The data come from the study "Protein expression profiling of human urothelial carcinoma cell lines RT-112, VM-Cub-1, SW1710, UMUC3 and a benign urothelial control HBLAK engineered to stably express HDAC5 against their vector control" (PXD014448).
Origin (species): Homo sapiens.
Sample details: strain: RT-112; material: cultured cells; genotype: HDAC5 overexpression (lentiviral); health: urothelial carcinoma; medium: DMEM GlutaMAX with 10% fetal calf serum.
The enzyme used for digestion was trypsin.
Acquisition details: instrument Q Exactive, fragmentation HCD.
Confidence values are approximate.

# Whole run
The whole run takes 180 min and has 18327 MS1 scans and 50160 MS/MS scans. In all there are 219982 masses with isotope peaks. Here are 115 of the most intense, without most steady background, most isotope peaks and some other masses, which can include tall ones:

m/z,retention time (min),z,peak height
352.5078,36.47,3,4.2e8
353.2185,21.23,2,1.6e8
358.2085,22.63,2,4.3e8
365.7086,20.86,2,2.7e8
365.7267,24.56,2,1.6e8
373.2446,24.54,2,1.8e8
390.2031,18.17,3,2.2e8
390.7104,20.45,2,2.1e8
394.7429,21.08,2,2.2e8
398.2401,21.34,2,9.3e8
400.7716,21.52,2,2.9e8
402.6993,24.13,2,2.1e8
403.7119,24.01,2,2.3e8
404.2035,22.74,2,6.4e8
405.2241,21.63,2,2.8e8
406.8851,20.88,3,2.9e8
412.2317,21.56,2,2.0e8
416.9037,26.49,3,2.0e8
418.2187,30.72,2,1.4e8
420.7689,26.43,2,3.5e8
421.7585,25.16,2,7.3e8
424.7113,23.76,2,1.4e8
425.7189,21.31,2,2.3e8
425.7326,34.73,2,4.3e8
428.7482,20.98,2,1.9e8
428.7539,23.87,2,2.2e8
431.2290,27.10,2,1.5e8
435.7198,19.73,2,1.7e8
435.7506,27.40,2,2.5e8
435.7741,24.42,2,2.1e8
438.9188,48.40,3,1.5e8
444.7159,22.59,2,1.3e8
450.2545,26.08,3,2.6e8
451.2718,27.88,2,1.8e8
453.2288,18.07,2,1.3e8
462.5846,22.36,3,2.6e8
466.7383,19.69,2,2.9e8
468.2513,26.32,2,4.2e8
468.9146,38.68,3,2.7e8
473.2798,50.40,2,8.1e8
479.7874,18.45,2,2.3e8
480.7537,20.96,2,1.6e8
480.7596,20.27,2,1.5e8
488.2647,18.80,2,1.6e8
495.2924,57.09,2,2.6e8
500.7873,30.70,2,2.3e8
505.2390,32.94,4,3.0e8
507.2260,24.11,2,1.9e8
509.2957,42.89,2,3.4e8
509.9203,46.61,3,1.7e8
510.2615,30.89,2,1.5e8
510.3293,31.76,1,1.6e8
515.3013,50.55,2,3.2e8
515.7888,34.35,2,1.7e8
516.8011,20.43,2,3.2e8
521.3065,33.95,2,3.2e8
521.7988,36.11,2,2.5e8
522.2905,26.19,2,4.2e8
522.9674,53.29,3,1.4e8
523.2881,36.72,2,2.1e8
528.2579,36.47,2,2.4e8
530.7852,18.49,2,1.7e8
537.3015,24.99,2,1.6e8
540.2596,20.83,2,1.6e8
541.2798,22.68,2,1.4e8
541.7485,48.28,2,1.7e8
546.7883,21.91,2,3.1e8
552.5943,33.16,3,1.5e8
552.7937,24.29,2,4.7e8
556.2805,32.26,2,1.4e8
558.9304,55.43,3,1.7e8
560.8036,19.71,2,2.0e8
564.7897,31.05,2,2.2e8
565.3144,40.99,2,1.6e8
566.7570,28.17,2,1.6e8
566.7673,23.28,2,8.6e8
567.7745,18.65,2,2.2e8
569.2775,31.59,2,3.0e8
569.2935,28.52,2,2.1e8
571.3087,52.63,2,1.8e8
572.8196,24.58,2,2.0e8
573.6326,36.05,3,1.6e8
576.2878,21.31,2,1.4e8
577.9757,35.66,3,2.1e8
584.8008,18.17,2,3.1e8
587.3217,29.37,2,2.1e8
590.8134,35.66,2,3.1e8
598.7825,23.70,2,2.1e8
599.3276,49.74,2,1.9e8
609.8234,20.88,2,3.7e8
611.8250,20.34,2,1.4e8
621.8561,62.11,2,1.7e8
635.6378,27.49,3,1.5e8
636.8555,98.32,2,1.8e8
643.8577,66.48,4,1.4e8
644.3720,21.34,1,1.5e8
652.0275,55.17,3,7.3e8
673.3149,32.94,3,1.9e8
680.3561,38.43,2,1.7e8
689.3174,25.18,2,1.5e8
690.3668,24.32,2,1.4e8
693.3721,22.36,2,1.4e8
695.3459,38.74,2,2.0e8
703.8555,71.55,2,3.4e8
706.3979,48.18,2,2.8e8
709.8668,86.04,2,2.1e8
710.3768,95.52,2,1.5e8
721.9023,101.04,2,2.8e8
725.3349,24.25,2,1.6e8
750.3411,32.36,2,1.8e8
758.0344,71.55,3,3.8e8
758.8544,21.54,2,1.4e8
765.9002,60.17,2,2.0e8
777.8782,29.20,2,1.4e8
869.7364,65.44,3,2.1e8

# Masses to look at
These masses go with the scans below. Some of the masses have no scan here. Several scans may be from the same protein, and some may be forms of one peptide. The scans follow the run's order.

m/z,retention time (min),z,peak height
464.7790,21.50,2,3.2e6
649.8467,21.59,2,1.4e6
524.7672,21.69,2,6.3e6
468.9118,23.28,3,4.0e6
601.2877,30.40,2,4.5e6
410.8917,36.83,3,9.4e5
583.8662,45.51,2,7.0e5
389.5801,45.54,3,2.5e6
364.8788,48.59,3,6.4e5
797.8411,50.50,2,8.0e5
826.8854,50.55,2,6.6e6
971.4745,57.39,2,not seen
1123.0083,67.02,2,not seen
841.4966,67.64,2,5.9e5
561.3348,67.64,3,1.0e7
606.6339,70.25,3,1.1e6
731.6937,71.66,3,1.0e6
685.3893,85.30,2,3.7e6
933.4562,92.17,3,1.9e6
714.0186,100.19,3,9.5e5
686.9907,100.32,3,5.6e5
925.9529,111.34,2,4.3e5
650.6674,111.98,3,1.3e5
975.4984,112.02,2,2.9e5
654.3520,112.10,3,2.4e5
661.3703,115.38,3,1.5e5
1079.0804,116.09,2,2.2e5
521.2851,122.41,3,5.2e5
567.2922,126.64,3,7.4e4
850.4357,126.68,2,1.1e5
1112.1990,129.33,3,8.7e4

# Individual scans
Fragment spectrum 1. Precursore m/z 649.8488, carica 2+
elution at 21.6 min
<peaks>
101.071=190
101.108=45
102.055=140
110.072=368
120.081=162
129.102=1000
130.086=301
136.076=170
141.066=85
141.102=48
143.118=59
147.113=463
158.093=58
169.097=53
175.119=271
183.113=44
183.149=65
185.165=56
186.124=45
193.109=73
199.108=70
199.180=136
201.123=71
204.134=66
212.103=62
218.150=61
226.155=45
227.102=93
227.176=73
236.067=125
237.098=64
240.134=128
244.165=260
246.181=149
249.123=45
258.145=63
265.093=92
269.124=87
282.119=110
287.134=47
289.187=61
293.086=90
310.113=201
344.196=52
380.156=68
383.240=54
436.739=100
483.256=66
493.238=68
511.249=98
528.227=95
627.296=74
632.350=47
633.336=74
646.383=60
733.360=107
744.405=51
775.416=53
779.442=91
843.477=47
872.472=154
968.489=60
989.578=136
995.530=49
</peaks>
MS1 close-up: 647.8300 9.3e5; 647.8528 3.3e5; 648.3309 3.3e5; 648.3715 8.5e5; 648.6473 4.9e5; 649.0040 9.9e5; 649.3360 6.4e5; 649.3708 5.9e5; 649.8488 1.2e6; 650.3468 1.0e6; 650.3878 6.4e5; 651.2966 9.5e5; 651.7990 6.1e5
Peptide: [Carbamidomethyl]-DHPLPEVAHVK
Confidence: tentative
Other contenders: DH[Carbamidomethyl]PLPEVAHVK (doubtful)
The site of the modification is ambiguous.
Ions assigned under the best match: 147.113 (y1) | 246.181 (y2) | 383.240 (y3) | 779.442 (y7) | 989.578 (y9) | 310.113 (b2) | 129.102 (y1-18) | 130.086 (y1-17) | 282.119 (a2) | 633.336 (int(PEVAHV)) | 101.108 (immonium K) | 102.055 (immonium E) | 110.072 (immonium H)

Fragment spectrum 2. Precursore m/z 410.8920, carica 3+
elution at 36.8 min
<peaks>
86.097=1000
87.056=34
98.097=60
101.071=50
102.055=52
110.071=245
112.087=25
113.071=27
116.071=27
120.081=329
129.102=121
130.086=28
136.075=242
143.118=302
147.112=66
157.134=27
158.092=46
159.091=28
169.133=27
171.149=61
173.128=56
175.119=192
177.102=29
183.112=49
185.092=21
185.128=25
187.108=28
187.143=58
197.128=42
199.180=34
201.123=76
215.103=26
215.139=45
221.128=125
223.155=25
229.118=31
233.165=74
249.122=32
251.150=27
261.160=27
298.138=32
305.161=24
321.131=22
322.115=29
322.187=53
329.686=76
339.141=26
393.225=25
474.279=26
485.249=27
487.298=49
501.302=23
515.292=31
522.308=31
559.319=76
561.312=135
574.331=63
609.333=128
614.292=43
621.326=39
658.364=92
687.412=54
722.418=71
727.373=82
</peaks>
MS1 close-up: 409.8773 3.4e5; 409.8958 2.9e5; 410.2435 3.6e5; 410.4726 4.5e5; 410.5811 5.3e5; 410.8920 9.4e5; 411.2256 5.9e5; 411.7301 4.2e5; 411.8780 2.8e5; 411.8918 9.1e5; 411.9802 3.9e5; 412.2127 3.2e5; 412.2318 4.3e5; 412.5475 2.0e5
Peptide: LSNH[Carbamidomethyl]ISSLFR
Confidence: tentative
Other contenders: [Carbamidomethyl]-LSNHISSLFR (doubtful)
The site of the modification is ambiguous.
Ions assigned under the best match: 175.119 (y1) | 322.187 (y2) | 522.308 (y4) | 609.333 (y5) | 722.418 (y6) | 201.123 (b2) | 158.092 (y1-17) | 305.161 (y2-17) | 183.112 (b2-18) | 298.138 (b3-17) | 173.128 (a2) | 233.165 (int(LF-28)) | 261.160 (int(LF)) | 86.097 (immonium L/I) | 87.056 (immonium N) | 110.071 (immonium H) | 112.087 (immonium R-17) | 120.081 (immonium F)

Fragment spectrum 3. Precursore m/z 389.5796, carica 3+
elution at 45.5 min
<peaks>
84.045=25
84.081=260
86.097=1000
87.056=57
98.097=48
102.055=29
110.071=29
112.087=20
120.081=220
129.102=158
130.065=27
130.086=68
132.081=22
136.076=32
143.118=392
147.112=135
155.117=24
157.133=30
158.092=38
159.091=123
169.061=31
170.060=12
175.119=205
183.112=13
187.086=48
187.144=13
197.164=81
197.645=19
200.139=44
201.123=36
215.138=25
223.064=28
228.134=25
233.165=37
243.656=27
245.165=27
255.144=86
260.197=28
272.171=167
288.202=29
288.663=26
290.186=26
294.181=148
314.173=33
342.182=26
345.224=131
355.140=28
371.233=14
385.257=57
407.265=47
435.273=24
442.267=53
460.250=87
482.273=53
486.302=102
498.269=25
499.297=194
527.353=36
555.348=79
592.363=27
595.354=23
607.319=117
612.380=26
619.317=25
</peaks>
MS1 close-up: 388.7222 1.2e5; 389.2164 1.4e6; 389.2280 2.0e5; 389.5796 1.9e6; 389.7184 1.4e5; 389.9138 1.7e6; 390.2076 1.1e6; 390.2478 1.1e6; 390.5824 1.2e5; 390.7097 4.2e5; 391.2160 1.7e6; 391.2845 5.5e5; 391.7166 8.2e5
Peptide: KIEALLNLPR
Confidence: confident
Ions assigned: 175.119 (y1) | 272.171 (y2) | 385.257 (y3) | 499.297 (y4) | 612.380 (y5) | 371.233 (b3) | 442.267 (b4) | 555.348 (b5) | 158.092 (y1-17) | 255.144 (y2-17) | 482.273 (y4-17) | 595.354 (y5-17) | 527.353 (a5) | 314.173 (int(IEA)) | 84.045 (immonium E-18) | 84.081 (immonium K-17) | 86.097 (immonium L/I) | 87.056 (immonium N) | 102.055 (immonium E) | 112.087 (immonium R-17)

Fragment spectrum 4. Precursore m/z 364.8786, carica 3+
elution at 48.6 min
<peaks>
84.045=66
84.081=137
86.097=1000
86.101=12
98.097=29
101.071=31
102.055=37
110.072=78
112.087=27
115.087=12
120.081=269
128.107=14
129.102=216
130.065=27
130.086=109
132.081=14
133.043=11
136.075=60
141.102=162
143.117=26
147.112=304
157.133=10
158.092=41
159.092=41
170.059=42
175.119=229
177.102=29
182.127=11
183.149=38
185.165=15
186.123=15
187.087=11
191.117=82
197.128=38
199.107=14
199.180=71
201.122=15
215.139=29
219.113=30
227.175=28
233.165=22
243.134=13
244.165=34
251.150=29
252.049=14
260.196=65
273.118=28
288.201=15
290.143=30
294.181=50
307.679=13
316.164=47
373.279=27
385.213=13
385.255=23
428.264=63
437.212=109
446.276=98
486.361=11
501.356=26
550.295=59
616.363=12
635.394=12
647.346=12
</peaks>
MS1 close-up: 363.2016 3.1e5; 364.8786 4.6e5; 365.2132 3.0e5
Peptide: [Carbamidomethyl]-KFLPLFDR
Confidence: tentative
Other contenders: K[Carbamidomethyl]FLPLFDR (doubtful)
The site of the modification is ambiguous.
Ions assigned under the best match: 175.119 (y1) | 290.143 (y2) | 437.212 (y3) | 219.113 (y3^2+) | 550.295 (y4) | 647.346 (y5) | 186.123 (b1) | 446.276 (b3) | 158.092 (y1-17) | 273.118 (y2-17) | 316.164 (b2-17) | 428.264 (b3-18) | 84.081 (immonium K-17) | 86.097 (immonium L/I) | 112.087 (immonium R-17) | 120.081 (immonium F)

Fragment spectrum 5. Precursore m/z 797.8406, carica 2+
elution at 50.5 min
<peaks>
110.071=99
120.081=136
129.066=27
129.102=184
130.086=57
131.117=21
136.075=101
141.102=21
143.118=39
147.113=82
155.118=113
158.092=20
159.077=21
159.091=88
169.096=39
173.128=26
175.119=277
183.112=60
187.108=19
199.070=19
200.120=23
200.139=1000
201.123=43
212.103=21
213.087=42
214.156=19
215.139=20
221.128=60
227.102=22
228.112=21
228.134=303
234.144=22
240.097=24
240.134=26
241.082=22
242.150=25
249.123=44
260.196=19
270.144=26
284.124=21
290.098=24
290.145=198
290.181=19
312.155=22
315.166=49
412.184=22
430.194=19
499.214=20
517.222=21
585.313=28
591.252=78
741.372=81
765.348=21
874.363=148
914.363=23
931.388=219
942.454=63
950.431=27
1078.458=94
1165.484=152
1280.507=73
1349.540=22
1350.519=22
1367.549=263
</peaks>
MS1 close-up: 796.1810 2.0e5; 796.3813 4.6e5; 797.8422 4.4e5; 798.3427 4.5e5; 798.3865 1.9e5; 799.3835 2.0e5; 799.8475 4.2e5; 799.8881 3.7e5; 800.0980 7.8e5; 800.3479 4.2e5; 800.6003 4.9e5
Peptide: [Carbamidomethyl]-AVSDSFGPGEWDDR
Confidence: leaning
Ions assigned: 175.119 (y1) | 290.145 (y2) | 591.252 (y4) | 874.363 (y7) | 931.388 (y8) | 1078.458 (y9) | 1165.484 (y10) | 1280.507 (y11) | 1367.549 (y12) | 129.066 (b1) | 228.134 (b2) | 315.166 (b3) | 430.194 (b4) | 517.222 (b5) | 158.092 (y1-17) | 914.363 (y8-17) | 1349.540 (y12-18) | 1350.519 (y12-17) | 412.184 (b4-18) | 499.214 (b5-18) | 200.139 (a2) | 169.096 (int(VS-18)) | 187.108 (int(VS)) | 212.103 (int(GPG)) | 284.124 (int(PGE)) | 290.098 (int(SDS)) | 120.081 (immonium F) | 159.091 (immonium W)

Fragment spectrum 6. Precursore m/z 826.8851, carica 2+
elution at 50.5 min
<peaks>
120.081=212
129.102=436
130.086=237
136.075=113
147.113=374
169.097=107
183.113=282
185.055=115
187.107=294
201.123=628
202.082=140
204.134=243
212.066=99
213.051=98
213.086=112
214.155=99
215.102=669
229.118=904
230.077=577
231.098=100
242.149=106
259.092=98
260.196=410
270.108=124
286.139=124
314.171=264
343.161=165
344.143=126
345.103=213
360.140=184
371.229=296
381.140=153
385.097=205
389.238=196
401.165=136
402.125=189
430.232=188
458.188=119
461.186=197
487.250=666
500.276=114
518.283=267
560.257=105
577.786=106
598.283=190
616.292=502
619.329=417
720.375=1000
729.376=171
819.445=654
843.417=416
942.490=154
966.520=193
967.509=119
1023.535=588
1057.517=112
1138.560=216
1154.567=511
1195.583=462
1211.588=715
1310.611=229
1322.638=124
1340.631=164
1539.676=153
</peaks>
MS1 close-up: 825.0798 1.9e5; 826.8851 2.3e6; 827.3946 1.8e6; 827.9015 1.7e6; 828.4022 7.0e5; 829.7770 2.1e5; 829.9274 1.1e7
Peptide: IDNDGDGFVTTEELK
Confidence: confident
Ions assigned: 147.113 (y1) | 260.196 (y2) | 389.238 (y3) | 518.283 (y4) | 619.329 (y5) | 720.375 (y6) | 819.445 (y7) | 966.520 (y8) | 1023.535 (y9) | 1138.560 (y10) | 1195.583 (y11) | 1310.611 (y12) | 1539.676 (y14) | 229.118 (b2) | 343.161 (b3) | 458.188 (b4) | 129.102 (y1-18) | 130.086 (y1-17) | 371.229 (y3-18) | 500.276 (y4-18) | 201.123 (a2) | 202.082 (int(DN-28)) | 213.086 (int(TE-18)) | 230.077 (int(DN)) | 231.098 (int(TE)) | 259.092 (int(EE)) | 345.103 (int(DND)) | 360.140 (int(TEE)) | 402.125 (int(DNDG)) | 461.186 (int(TTEE)) | 120.081 (immonium F)

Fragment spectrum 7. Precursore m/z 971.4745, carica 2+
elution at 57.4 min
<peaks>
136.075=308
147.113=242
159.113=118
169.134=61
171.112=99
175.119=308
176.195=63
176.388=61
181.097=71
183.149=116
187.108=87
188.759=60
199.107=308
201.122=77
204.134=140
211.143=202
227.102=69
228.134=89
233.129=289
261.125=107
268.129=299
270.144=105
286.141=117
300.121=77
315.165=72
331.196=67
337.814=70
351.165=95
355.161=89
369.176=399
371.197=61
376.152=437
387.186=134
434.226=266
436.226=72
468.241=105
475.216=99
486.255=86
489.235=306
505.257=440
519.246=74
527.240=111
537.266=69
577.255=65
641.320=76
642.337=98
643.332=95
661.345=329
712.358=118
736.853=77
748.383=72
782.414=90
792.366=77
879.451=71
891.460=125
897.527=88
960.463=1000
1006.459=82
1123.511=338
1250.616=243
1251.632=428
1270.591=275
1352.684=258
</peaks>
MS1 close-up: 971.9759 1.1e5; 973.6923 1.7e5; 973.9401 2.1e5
Peptide: SVPTSTVFYPSDGVATE[Carbamidomethyl]K
Confidence: doubtful
Other contenders: SVPTSTVFYPSDGVATEK[Carbamidomethyl] (doubtful)
The site of the modification is ambiguous.
Ions assigned under the best match: 147.113 (y1) | 434.226 (y3) | 505.257 (y4) | 661.345 (y6) | 960.463 (y9) | 1123.511 (y10) | 1270.591 (y11) | 187.108 (b2) | 315.165 (y2-18) | 643.332 (y6-18) | 159.113 (a2) | 228.134 (int(GVA)) | 268.129 (int(PTS-18)) | 286.141 (int(PTS)) | 300.121 (int(PSD)) | 387.186 (int(PTST)) | 486.255 (int(PTSTV)) | 136.075 (immonium Y)

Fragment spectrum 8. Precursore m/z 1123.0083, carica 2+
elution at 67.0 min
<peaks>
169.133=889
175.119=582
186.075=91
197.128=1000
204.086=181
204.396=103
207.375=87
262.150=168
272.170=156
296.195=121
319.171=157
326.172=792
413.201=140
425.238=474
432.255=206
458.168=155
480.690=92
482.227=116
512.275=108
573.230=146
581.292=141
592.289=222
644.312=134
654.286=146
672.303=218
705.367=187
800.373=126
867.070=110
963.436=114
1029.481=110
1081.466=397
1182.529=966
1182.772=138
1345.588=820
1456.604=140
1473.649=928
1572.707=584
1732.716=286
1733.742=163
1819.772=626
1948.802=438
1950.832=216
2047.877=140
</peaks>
Peptide: VPVESC[Carbamidomethyl]VQYTSC[Carbamidomethyl]ELC[Carbamidomethyl]LGSR isolated at M+1
Confidence: confident
Ions assigned: 175.119 (y1) | 262.150 (y2) | 319.171 (y3) | 432.255 (y4) | 592.289 (y5) | 705.367 (y6) | 1081.466 (y9) | 1182.529 (y10) | 1345.588 (y11) | 1473.649 (y12) | 1572.707 (y13) | 1732.716 (y14) | 1819.772 (y15) | 1948.802 (y16) | 2047.877 (y17) | 197.128 (b2) | 296.195 (b3) | 425.238 (b4) | 512.275 (b5) | 672.303 (b6) | 1456.604 (y12-17) | 654.286 (b6-18) | 169.133 (a2) | 326.172 (int(PVE)) | 413.201 (int(PVES)) | 573.230 (int(PVESC[Carbamidomethyl]))

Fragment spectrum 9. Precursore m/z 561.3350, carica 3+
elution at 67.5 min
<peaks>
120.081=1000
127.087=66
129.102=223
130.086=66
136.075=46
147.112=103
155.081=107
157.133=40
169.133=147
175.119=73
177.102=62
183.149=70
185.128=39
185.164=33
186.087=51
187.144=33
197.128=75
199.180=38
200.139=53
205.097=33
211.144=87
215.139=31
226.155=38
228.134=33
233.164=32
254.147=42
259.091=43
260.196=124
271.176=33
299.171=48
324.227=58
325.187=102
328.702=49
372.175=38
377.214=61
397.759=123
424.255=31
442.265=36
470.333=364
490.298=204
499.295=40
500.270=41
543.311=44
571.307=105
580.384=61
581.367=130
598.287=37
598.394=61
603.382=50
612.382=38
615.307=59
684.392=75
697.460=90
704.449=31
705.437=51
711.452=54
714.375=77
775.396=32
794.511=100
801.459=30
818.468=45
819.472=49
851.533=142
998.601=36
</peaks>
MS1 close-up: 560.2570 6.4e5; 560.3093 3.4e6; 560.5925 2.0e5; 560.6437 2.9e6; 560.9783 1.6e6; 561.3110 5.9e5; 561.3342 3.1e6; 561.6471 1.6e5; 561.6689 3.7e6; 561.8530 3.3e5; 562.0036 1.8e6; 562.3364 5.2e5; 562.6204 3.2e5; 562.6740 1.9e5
Peptide: IAKEEIFGPVQPILK
Confidence: confident
Ions assigned: 147.112 (y1) | 260.196 (y2) | 187.144 (y3^2+) | 470.333 (y4) | 598.394 (y5) | 697.460 (y6) | 794.511 (y7) | 397.759 (y7^2+) | 851.533 (y8) | 998.601 (y9) | 185.128 (b2) | 442.265 (b4) | 571.307 (b5) | 684.392 (b6) | 129.102 (y1-18) | 130.086 (y1-17) | 581.367 (y5-17) | 424.255 (b4-18) | 157.133 (a2) | 543.311 (a5) | 127.087 (int(GP-28)) | 155.081 (int(GP)) | 169.133 (int(PV-28)) | 177.102 (int(FG-28)) | 183.149 (int(PI-28)) | 197.128 (int(PV)) | 200.139 (int(AK)) | 205.097 (int(FG)) | 211.144 (int(PI)) | 228.134 (int(VQ)) | 254.147 (int(GPV)) | 259.091 (int(EE)) | 324.227 (int(PIL)) | 325.187 (int(PVQ)) | 372.175 (int(EEI)) | 500.270 (int(KEEI)) | 120.081 (immonium F)

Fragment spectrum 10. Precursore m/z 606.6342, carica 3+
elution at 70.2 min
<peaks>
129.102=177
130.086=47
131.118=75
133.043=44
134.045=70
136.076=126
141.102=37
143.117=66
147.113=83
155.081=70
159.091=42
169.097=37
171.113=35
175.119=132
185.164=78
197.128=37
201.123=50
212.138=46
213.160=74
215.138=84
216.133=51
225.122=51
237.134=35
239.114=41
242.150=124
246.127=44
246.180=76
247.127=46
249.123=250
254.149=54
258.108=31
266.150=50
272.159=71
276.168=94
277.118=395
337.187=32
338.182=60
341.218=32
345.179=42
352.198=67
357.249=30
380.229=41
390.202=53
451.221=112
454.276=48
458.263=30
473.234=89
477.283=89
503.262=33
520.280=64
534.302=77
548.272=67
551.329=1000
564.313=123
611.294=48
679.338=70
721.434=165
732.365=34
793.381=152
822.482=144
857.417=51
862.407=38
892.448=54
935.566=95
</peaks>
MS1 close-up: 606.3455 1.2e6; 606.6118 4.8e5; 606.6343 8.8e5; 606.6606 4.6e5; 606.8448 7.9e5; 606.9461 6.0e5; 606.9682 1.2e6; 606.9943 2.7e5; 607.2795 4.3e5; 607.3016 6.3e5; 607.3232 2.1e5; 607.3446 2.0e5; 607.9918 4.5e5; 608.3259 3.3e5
Peptide: SKDAAFQNVLTHVC[Carbamidomethyl]LD
Confidence: fairly confident
Ions assigned: 134.045 (y1) | 247.127 (y2) | 857.417 (y7) | 216.133 (b2) | 473.234 (b5) | 862.407 (b8) | 793.381 (y14-17^2+) | 133.043 (immonium C(cam))

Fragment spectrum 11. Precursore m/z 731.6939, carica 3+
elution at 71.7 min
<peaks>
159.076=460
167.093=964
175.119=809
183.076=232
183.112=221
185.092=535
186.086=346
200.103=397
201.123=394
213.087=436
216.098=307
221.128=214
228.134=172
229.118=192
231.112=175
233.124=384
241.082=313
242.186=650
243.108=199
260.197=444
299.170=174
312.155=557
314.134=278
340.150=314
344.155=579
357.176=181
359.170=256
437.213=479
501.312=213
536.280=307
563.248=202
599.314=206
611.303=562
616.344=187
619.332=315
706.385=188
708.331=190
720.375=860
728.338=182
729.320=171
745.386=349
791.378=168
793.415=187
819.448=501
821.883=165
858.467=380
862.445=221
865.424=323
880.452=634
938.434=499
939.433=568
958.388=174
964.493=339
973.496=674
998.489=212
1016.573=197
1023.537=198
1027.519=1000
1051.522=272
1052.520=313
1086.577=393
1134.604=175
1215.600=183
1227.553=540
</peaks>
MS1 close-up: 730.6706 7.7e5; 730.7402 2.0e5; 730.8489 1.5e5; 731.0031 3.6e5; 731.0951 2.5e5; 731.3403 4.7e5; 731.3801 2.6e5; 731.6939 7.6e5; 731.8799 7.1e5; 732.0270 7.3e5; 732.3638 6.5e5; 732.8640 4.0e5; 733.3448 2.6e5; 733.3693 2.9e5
Peptide: none found

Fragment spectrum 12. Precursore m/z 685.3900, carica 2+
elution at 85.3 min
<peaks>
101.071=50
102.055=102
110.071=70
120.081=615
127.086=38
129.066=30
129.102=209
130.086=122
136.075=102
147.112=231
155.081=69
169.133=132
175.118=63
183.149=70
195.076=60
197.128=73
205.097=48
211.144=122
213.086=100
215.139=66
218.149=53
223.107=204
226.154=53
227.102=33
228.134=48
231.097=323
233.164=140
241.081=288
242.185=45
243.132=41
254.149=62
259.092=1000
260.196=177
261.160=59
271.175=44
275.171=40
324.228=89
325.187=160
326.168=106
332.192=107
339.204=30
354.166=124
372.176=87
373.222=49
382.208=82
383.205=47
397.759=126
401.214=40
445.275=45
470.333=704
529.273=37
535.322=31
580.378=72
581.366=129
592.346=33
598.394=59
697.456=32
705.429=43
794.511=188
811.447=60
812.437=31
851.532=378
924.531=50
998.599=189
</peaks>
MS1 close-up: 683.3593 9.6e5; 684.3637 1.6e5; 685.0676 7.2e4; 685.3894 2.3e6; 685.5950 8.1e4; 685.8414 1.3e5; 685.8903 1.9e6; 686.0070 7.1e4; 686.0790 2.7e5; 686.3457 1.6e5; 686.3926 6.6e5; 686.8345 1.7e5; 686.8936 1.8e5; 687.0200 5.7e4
Compared with scan 9, this peptide measures about 312.22 Da lighter. Recurring here: that scan's y2, y4, y5, y6, y7, y7^2+, y8 and y9. Moved by the same mass: that scan's b5 to 259.092 (b2 here), b6 to 372.176 (b3 here).
Peptide: EEIFGPVQPILK
Confidence: confident
Ions assigned: 147.112 (y1) | 260.196 (y2) | 470.333 (y4) | 598.394 (y5) | 697.456 (y6) | 794.511 (y7) | 397.759 (y7^2+) | 851.532 (y8) | 998.599 (y9) | 259.092 (b2) | 372.176 (b3) | 129.102 (y1-18) | 130.086 (y1-17) | 242.185 (y2-18) | 581.366 (y5-17) | 241.081 (b2-18) | 354.166 (b3-18) | 102.055 (a1) | 231.097 (a2) | 127.086 (int(GP-28)) | 155.081 (int(GP)) | 169.133 (int(PV-28)) | 183.149 (int(PI-28)) | 197.128 (int(PV)) | 205.097 (int(FG)) | 211.144 (int(PI)) | 215.139 (int(EI-28)) | 228.134 (int(VQ)) | 233.164 (int(IF-28)) | 243.132 (int(EI)) | 254.149 (int(GPV)) | 261.160 (int(IF)) | 324.228 (int(PIL)) | 325.187 (int(PVQ)) | 339.204 (int(QPI)) | 382.208 (int(GPVQ)) | 401.214 (int(FGPV)) | 535.322 (int(PVQPI)) | 101.071 (immonium Q) | 120.081 (immonium F)

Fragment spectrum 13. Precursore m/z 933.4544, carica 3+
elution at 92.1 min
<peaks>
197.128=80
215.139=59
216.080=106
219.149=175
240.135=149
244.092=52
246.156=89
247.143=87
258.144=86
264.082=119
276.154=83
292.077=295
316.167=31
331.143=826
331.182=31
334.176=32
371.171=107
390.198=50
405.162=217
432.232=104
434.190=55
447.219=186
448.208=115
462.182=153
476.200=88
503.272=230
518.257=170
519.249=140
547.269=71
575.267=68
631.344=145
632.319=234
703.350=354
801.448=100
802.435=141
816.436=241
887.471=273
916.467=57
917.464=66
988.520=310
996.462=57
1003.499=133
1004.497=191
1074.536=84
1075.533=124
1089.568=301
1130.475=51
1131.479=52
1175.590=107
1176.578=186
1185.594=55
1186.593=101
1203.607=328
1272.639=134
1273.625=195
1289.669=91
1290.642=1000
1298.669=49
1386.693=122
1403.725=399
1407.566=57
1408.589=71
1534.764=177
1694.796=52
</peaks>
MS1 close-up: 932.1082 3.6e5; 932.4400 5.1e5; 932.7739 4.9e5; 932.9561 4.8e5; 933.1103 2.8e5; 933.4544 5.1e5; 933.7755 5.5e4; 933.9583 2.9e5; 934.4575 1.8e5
Peptide: no peptide assigned

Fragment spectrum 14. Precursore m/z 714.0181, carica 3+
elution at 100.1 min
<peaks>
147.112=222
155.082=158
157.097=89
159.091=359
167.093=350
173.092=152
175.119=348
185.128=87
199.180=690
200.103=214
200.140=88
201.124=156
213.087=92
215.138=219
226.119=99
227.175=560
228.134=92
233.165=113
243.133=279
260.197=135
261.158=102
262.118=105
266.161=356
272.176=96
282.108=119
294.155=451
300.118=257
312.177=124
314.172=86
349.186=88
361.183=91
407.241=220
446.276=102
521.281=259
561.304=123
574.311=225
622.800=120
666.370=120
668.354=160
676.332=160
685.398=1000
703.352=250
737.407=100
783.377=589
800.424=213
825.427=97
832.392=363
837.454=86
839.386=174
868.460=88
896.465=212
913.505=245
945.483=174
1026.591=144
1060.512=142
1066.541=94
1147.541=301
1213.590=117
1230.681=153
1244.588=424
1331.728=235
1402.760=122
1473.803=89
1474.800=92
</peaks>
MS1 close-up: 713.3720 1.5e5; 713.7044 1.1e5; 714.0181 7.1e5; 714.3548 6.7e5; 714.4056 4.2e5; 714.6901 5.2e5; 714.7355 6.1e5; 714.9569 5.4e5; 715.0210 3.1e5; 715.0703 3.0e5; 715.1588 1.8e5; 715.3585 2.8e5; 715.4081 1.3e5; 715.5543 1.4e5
Peptide: [Carbamidomethyl]-HVINFDLPSDIEEYVHR
Confidence: tentative
Other contenders: H[Carbamidomethyl]VINFDLPSDIEEYVHR (doubtful)
The site of the modification is ambiguous.
Ions assigned under the best match: 175.119 (y1) | 312.177 (y2) | 574.311 (y4) | 703.352 (y5) | 832.392 (y6) | 945.483 (y7) | 1060.512 (y8) | 1147.541 (y9) | 1244.588 (y10) | 622.800 (y10^2+) | 294.155 (b2) | 407.241 (b3) | 521.281 (b4) | 668.354 (b5) | 783.377 (b6) | 896.465 (b7) | 167.093 (a1) | 266.161 (a2) | 282.108 (int(PSD-18)) | 300.118 (int(PSD))

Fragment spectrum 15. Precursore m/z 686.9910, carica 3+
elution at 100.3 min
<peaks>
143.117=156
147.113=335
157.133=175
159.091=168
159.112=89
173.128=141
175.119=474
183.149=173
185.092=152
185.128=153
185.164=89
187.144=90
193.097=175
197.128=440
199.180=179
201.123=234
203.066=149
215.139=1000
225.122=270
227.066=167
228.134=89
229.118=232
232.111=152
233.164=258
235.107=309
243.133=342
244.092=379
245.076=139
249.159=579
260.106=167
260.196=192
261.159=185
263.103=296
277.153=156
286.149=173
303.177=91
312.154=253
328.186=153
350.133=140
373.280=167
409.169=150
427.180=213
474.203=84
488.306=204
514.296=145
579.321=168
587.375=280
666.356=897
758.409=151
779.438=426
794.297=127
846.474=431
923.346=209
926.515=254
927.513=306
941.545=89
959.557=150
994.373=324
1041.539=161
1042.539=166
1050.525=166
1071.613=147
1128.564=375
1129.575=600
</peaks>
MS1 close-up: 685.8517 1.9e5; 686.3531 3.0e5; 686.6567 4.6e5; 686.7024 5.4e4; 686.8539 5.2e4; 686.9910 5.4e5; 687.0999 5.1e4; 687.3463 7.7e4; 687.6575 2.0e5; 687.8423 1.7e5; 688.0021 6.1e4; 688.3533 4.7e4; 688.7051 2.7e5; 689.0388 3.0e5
Peptide: unknown

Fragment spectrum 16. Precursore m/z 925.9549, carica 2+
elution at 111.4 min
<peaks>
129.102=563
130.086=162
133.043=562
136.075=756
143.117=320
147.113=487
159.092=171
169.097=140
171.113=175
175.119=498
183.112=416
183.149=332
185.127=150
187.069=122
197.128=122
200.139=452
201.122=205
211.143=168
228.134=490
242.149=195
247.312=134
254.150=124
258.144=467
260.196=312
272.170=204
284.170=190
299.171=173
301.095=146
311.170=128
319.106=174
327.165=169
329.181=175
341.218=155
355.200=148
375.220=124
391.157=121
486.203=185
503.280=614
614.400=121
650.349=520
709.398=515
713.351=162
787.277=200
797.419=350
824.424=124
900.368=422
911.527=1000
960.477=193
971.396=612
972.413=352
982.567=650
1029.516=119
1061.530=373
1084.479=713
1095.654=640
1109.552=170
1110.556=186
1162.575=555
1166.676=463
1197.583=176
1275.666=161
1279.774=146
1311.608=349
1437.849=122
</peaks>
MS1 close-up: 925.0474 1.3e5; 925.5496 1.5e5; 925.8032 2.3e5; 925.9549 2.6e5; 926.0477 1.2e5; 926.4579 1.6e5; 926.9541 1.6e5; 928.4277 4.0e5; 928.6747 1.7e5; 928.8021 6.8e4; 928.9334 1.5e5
Peptide: SGLC[Carbamidomethyl]SALTTYFFGADLK
Confidence: confident
Ions assigned: 147.113 (y1) | 260.196 (y2) | 375.220 (y3) | 503.280 (y5) | 650.349 (y6) | 797.419 (y7) | 960.477 (y8) | 1061.530 (y9) | 1162.575 (y10) | 1275.666 (y11) | 258.144 (b3) | 129.102 (y1-18) | 130.086 (y1-17) | 301.095 (int(C[Carbamidomethyl]SA-18)) | 319.106 (int(C[Carbamidomethyl]SA)) | 391.157 (int(FGAD)) | 133.043 (immonium C(cam)) | 136.075 (immonium Y)

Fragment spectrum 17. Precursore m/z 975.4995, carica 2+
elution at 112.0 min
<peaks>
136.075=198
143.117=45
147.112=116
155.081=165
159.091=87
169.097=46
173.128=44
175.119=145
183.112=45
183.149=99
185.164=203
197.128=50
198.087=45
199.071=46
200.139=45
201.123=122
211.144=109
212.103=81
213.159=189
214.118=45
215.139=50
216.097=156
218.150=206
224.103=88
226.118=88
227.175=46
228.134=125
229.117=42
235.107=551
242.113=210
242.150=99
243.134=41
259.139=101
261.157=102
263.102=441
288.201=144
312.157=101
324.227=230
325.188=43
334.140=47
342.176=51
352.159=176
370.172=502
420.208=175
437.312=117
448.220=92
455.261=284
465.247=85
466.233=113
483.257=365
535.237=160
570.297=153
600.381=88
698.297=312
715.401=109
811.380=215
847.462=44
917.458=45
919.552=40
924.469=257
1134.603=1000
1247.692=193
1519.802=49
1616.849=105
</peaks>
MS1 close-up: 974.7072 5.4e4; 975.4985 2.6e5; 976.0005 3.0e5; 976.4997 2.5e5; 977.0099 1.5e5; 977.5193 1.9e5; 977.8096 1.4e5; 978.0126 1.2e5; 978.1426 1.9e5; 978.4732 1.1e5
Peptide: DFAPGSQLPILLYDSDAK
Confidence: confident
Ions assigned: 147.112 (y1) | 218.150 (y2) | 420.208 (y4) | 535.237 (y5) | 698.297 (y6) | 811.380 (y7) | 924.469 (y8) | 1134.603 (y10) | 1247.692 (y11) | 1519.802 (y14) | 1616.849 (y15) | 263.102 (b2) | 334.140 (b3) | 200.139 (y2-18) | 201.123 (y2-17) | 235.107 (a2) | 155.081 (int(PG)) | 169.097 (int(AP)) | 183.149 (int(LP-28)) | 198.087 (int(SQ-18)) | 211.144 (int(LP)) | 216.097 (int(SQ)) | 224.103 (int(PGS-18)) | 226.118 (int(APG)) | 227.175 (int(IL)) | 242.113 (int(PGS)) | 242.150 (int(QL)) | 324.227 (int(LPI)) | 370.172 (int(PGSQ)) | 437.312 (int(LPIL)) | 483.257 (int(PGSQL)) | 715.401 (int(PILLYD)) | 136.075 (immonium Y)

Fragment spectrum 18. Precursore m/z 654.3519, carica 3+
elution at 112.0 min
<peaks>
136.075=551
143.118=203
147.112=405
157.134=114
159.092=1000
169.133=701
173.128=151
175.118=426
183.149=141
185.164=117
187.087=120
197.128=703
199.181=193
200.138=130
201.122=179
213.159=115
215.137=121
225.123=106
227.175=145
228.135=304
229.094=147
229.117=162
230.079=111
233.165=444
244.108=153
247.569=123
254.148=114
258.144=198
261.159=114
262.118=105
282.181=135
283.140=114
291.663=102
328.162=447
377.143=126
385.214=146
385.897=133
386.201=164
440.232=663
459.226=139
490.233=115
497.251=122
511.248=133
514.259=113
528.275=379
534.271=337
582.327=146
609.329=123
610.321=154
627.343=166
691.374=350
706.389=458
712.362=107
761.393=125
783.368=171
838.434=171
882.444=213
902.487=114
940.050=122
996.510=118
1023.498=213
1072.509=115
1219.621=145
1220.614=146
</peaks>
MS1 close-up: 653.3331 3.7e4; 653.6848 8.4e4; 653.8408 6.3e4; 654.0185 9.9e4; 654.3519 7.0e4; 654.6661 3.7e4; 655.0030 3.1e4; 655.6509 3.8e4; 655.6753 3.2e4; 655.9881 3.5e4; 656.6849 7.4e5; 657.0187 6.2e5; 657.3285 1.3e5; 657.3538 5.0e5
Peptide: no peptide assigned

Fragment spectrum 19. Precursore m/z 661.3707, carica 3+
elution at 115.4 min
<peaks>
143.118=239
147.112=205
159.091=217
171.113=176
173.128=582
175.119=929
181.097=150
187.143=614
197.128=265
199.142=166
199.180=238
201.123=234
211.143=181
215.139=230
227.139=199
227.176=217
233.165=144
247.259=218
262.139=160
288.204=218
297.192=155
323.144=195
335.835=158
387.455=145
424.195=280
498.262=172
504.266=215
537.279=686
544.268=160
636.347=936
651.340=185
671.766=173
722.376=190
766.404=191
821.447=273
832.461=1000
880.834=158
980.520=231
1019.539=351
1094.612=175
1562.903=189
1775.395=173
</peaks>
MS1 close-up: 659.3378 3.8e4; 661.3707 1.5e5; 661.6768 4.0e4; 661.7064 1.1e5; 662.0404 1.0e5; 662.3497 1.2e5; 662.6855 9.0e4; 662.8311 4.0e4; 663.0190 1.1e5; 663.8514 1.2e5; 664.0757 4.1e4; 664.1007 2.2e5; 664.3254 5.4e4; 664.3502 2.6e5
Peptide: [Carbamidomethyl]-HQTLVLTLPTVAFLEDK
Confidence: leaning
Other contenders: H[Carbamidomethyl]QTLVLTLPTVAFLEDK (doubtful)
The site of the modification is ambiguous.
Ions assigned under the best match: 147.112 (y1) | 262.139 (y2) | 504.266 (y4) | 651.340 (y5) | 722.376 (y6) | 821.447 (y7) | 1019.539 (y9) | 323.144 (b2) | 424.195 (b3) | 537.279 (b4) | 636.347 (b5) | 832.461 (b7-18)

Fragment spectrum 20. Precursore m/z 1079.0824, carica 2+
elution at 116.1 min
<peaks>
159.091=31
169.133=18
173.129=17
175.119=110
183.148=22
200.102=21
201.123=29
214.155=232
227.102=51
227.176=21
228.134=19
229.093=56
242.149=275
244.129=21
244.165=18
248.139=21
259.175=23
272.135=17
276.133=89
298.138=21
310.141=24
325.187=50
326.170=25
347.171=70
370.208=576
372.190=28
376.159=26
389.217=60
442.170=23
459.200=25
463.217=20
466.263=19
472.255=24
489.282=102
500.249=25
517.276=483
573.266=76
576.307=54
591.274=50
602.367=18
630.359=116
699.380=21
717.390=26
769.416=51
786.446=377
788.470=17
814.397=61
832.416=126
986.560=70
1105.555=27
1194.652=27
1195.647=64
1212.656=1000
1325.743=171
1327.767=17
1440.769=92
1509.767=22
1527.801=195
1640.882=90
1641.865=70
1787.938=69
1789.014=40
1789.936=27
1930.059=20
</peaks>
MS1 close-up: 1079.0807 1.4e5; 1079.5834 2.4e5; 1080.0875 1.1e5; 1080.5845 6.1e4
Peptide: [Carbamidomethyl]-IAQFLSDIPETVPLSTVNR
Confidence: leaning
Ions assigned: 175.119 (y1) | 489.282 (y4) | 576.307 (y5) | 786.446 (y7) | 986.560 (y9) | 1212.656 (y11) | 1325.743 (y12) | 1440.769 (y13) | 1527.801 (y14) | 1640.882 (y15) | 1787.938 (y16) | 242.149 (b2) | 370.208 (b3) | 517.276 (b4) | 630.359 (b5) | 717.390 (b6) | 832.416 (b7) | 272.135 (y2-17) | 472.255 (y4-17) | 769.416 (y7-17) | 1194.652 (y11-18) | 500.249 (b4-17) | 699.380 (b6-18) | 214.155 (a2) | 602.367 (a5) | 173.129 (int(LS-28)) | 200.102 (int(AQ)) | 201.123 (int(LS)) | 227.102 (int(PE)) | 248.139 (int(QF-28)) | 276.133 (int(QF)) | 326.170 (int(DIP)) | 347.171 (int(AQF)) | 389.217 (int(QFL)) | 463.217 (int(FLSD))

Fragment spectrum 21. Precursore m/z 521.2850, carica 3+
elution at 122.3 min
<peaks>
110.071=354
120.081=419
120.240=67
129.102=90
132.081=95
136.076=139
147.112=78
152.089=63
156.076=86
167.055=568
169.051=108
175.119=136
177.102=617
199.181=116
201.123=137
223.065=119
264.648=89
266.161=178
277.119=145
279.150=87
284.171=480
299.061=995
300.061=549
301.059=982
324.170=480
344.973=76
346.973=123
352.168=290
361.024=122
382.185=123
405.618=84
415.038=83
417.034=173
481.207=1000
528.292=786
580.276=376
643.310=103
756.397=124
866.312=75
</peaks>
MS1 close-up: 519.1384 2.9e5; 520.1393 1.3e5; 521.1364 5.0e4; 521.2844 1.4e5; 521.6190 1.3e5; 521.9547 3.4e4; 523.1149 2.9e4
Peptide: [Carbamidomethyl]-FFEVILIDPFHK
Confidence: leaning
Ions assigned: 147.112 (y1) | 284.171 (y2) | 528.292 (y4) | 264.648 (y4^2+) | 643.310 (y5) | 756.397 (y6) | 352.168 (b2) | 481.207 (b3) | 580.276 (b4) | 129.102 (y1-18) | 266.161 (y2-18) | 177.102 (a1) | 324.170 (a2) | 277.119 (int(FE)) | 382.185 (int(PFH)) | 110.071 (immonium H) | 120.081 (immonium F)

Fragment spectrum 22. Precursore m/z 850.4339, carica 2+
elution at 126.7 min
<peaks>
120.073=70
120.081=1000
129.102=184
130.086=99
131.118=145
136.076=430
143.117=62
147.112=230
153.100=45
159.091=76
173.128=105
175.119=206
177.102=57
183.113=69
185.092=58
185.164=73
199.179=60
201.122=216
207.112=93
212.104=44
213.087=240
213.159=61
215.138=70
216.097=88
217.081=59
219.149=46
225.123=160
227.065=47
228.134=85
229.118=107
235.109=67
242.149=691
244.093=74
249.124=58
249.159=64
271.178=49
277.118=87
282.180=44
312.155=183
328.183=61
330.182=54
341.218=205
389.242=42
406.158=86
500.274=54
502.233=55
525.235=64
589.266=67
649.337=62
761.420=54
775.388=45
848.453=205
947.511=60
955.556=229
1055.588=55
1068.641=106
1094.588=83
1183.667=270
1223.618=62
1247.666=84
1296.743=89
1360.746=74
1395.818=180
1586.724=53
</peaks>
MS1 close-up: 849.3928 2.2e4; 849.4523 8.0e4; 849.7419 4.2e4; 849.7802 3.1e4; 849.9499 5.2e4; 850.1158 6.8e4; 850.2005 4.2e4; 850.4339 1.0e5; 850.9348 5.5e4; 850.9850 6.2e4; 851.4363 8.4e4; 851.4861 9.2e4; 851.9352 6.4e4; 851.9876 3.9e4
Peptide: ISFEEFVSLMQELK
Confidence: confident
Ions assigned: 147.112 (y1) | 389.242 (y3) | 761.420 (y6) | 848.453 (y7) | 947.511 (y8) | 1094.588 (y9) | 1223.618 (y10) | 201.122 (b2) | 129.102 (y1-18) | 130.086 (y1-17) | 500.274 (y4-17) | 183.113 (b2-18) | 330.182 (b3-18) | 173.128 (a2) | 406.158 (int(FEE)) | 502.233 (int(LMQE)) | 120.081 (immonium F)

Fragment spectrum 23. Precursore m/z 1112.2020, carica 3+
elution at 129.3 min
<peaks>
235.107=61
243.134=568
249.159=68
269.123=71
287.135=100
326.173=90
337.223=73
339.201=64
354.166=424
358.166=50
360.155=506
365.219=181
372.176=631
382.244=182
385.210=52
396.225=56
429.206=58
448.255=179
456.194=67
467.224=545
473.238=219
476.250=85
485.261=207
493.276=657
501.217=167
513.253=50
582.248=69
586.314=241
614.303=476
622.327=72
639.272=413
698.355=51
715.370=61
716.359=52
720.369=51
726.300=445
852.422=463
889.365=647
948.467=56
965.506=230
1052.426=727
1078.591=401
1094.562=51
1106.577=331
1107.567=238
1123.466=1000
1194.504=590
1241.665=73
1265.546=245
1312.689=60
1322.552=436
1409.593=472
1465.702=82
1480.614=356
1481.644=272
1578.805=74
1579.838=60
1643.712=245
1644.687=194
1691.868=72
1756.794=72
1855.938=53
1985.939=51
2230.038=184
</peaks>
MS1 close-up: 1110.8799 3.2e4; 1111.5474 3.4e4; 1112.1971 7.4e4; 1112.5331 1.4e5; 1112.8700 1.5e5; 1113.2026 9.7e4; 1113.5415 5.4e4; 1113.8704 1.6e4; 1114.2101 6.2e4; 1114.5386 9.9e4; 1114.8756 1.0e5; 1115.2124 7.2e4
Peptide: ELELEPGPLQPFDLLYASGAAAYYSGDYER
Confidence: confident
Ions assigned: 467.224 (y3) | 582.248 (y4) | 639.272 (y5) | 726.300 (y6) | 889.365 (y7) | 1052.426 (y8) | 1123.466 (y9) | 1194.504 (y10) | 1265.546 (y11) | 1322.552 (y12) | 1409.593 (y13) | 1480.614 (y14) | 1643.712 (y15) | 1756.794 (y16) | 243.134 (b2) | 372.176 (b3) | 485.261 (b4) | 614.303 (b5) | 1106.577 (b10) | 1465.702 (b13) | 1578.805 (b14) | 1691.868 (b15) | 287.135 (y2-17) | 354.166 (b3-18) | 235.107 (int(YA)) | 339.201 (int(PLQ)) | 360.155 (int(PFD)) | 365.219 (int(PGPL)) | 396.225 (int(GPLQ)) | 473.238 (int(PFDL)) | 493.276 (int(PGPLQ))

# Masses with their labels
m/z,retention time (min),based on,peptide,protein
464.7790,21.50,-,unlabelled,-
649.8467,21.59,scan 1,[Carbamidomethyl]-DHPLPEVAHVK (only a guess),"COX4I1, if the peptide is right"
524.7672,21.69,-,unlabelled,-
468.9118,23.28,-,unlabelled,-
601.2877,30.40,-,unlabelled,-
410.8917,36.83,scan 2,LSNH[Carbamidomethyl]ISSLFR (uncertain),"G6PD, if the peptide is right"
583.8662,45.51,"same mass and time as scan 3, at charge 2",KIEALLNLPR,TIMMDC1
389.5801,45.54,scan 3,KIEALLNLPR,TIMMDC1
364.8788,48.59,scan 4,[Carbamidomethyl]-KFLPLFDR (uncertain),"HSPE1, if the peptide is right"
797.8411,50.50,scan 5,[Carbamidomethyl]-AVSDSFGPGEWDDR (uncertain),"TMBIM1, if the peptide is right"
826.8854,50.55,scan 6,IDNDGDGFVTTEELK,RCN1
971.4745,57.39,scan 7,SVPTSTVFYPSDGVATE[Carbamidomethyl]K (only a guess),"TKT, if the peptide is right"
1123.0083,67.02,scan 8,VPVESC[Carbamidomethyl]VQYTSC[Carbamidomethyl]ELC[Carbamidomethyl]LGSR isolated at M+1,PLXNA1
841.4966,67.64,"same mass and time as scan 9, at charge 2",IAKEEIFGPVQPILK,ALDH1A3
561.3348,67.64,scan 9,IAKEEIFGPVQPILK,ALDH1A3
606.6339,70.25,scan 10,SKDAAFQNVLTHVC[Carbamidomethyl]LD,ATAD1
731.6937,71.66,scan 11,unlabelled,-
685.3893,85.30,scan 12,EEIFGPVQPILK,ALDH1A3
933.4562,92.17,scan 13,unlabelled,-
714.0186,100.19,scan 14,[Carbamidomethyl]-HVINFDLPSDIEEYVHR (only a guess),"DDX3X (or a close relative), if the peptide is right"
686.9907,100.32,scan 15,unlabelled,-
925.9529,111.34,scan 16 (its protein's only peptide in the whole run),SGLC[Carbamidomethyl]SALTTYFFGADLK,MICU1 (rests on one peptide)
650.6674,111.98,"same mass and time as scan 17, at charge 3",DFAPGSQLPILLYDSDAK,CLIC3
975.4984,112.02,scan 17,DFAPGSQLPILLYDSDAK,CLIC3
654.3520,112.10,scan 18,unlabelled,-
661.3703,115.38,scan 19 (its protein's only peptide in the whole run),[Carbamidomethyl]-HQTLVLTLPTVAFLEDK (uncertain),"MRPL4, if the peptide is right (rests on one peptide)"
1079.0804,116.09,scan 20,[Carbamidomethyl]-IAQFLSDIPETVPLSTVNR (uncertain),"ACAA1, if the peptide is right"
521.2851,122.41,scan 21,[Carbamidomethyl]-FFEVILIDPFHK (uncertain),"RPL15, if the peptide is right"
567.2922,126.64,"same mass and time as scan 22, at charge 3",ISFEEFVSLMQELK,PLS1
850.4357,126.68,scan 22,ISFEEFVSLMQELK,PLS1
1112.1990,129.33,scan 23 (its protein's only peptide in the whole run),ELELEPGPLQPFDLLYASGAAAYYSGDYER,P3H2 (rests on one peptide)

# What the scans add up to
- Scans 9 and 12: 2 peptides of Retinaldehyde dehydrogenase 3 (ALDH1A3, P47895). These scans cover residues 407-421 of its 512 residues.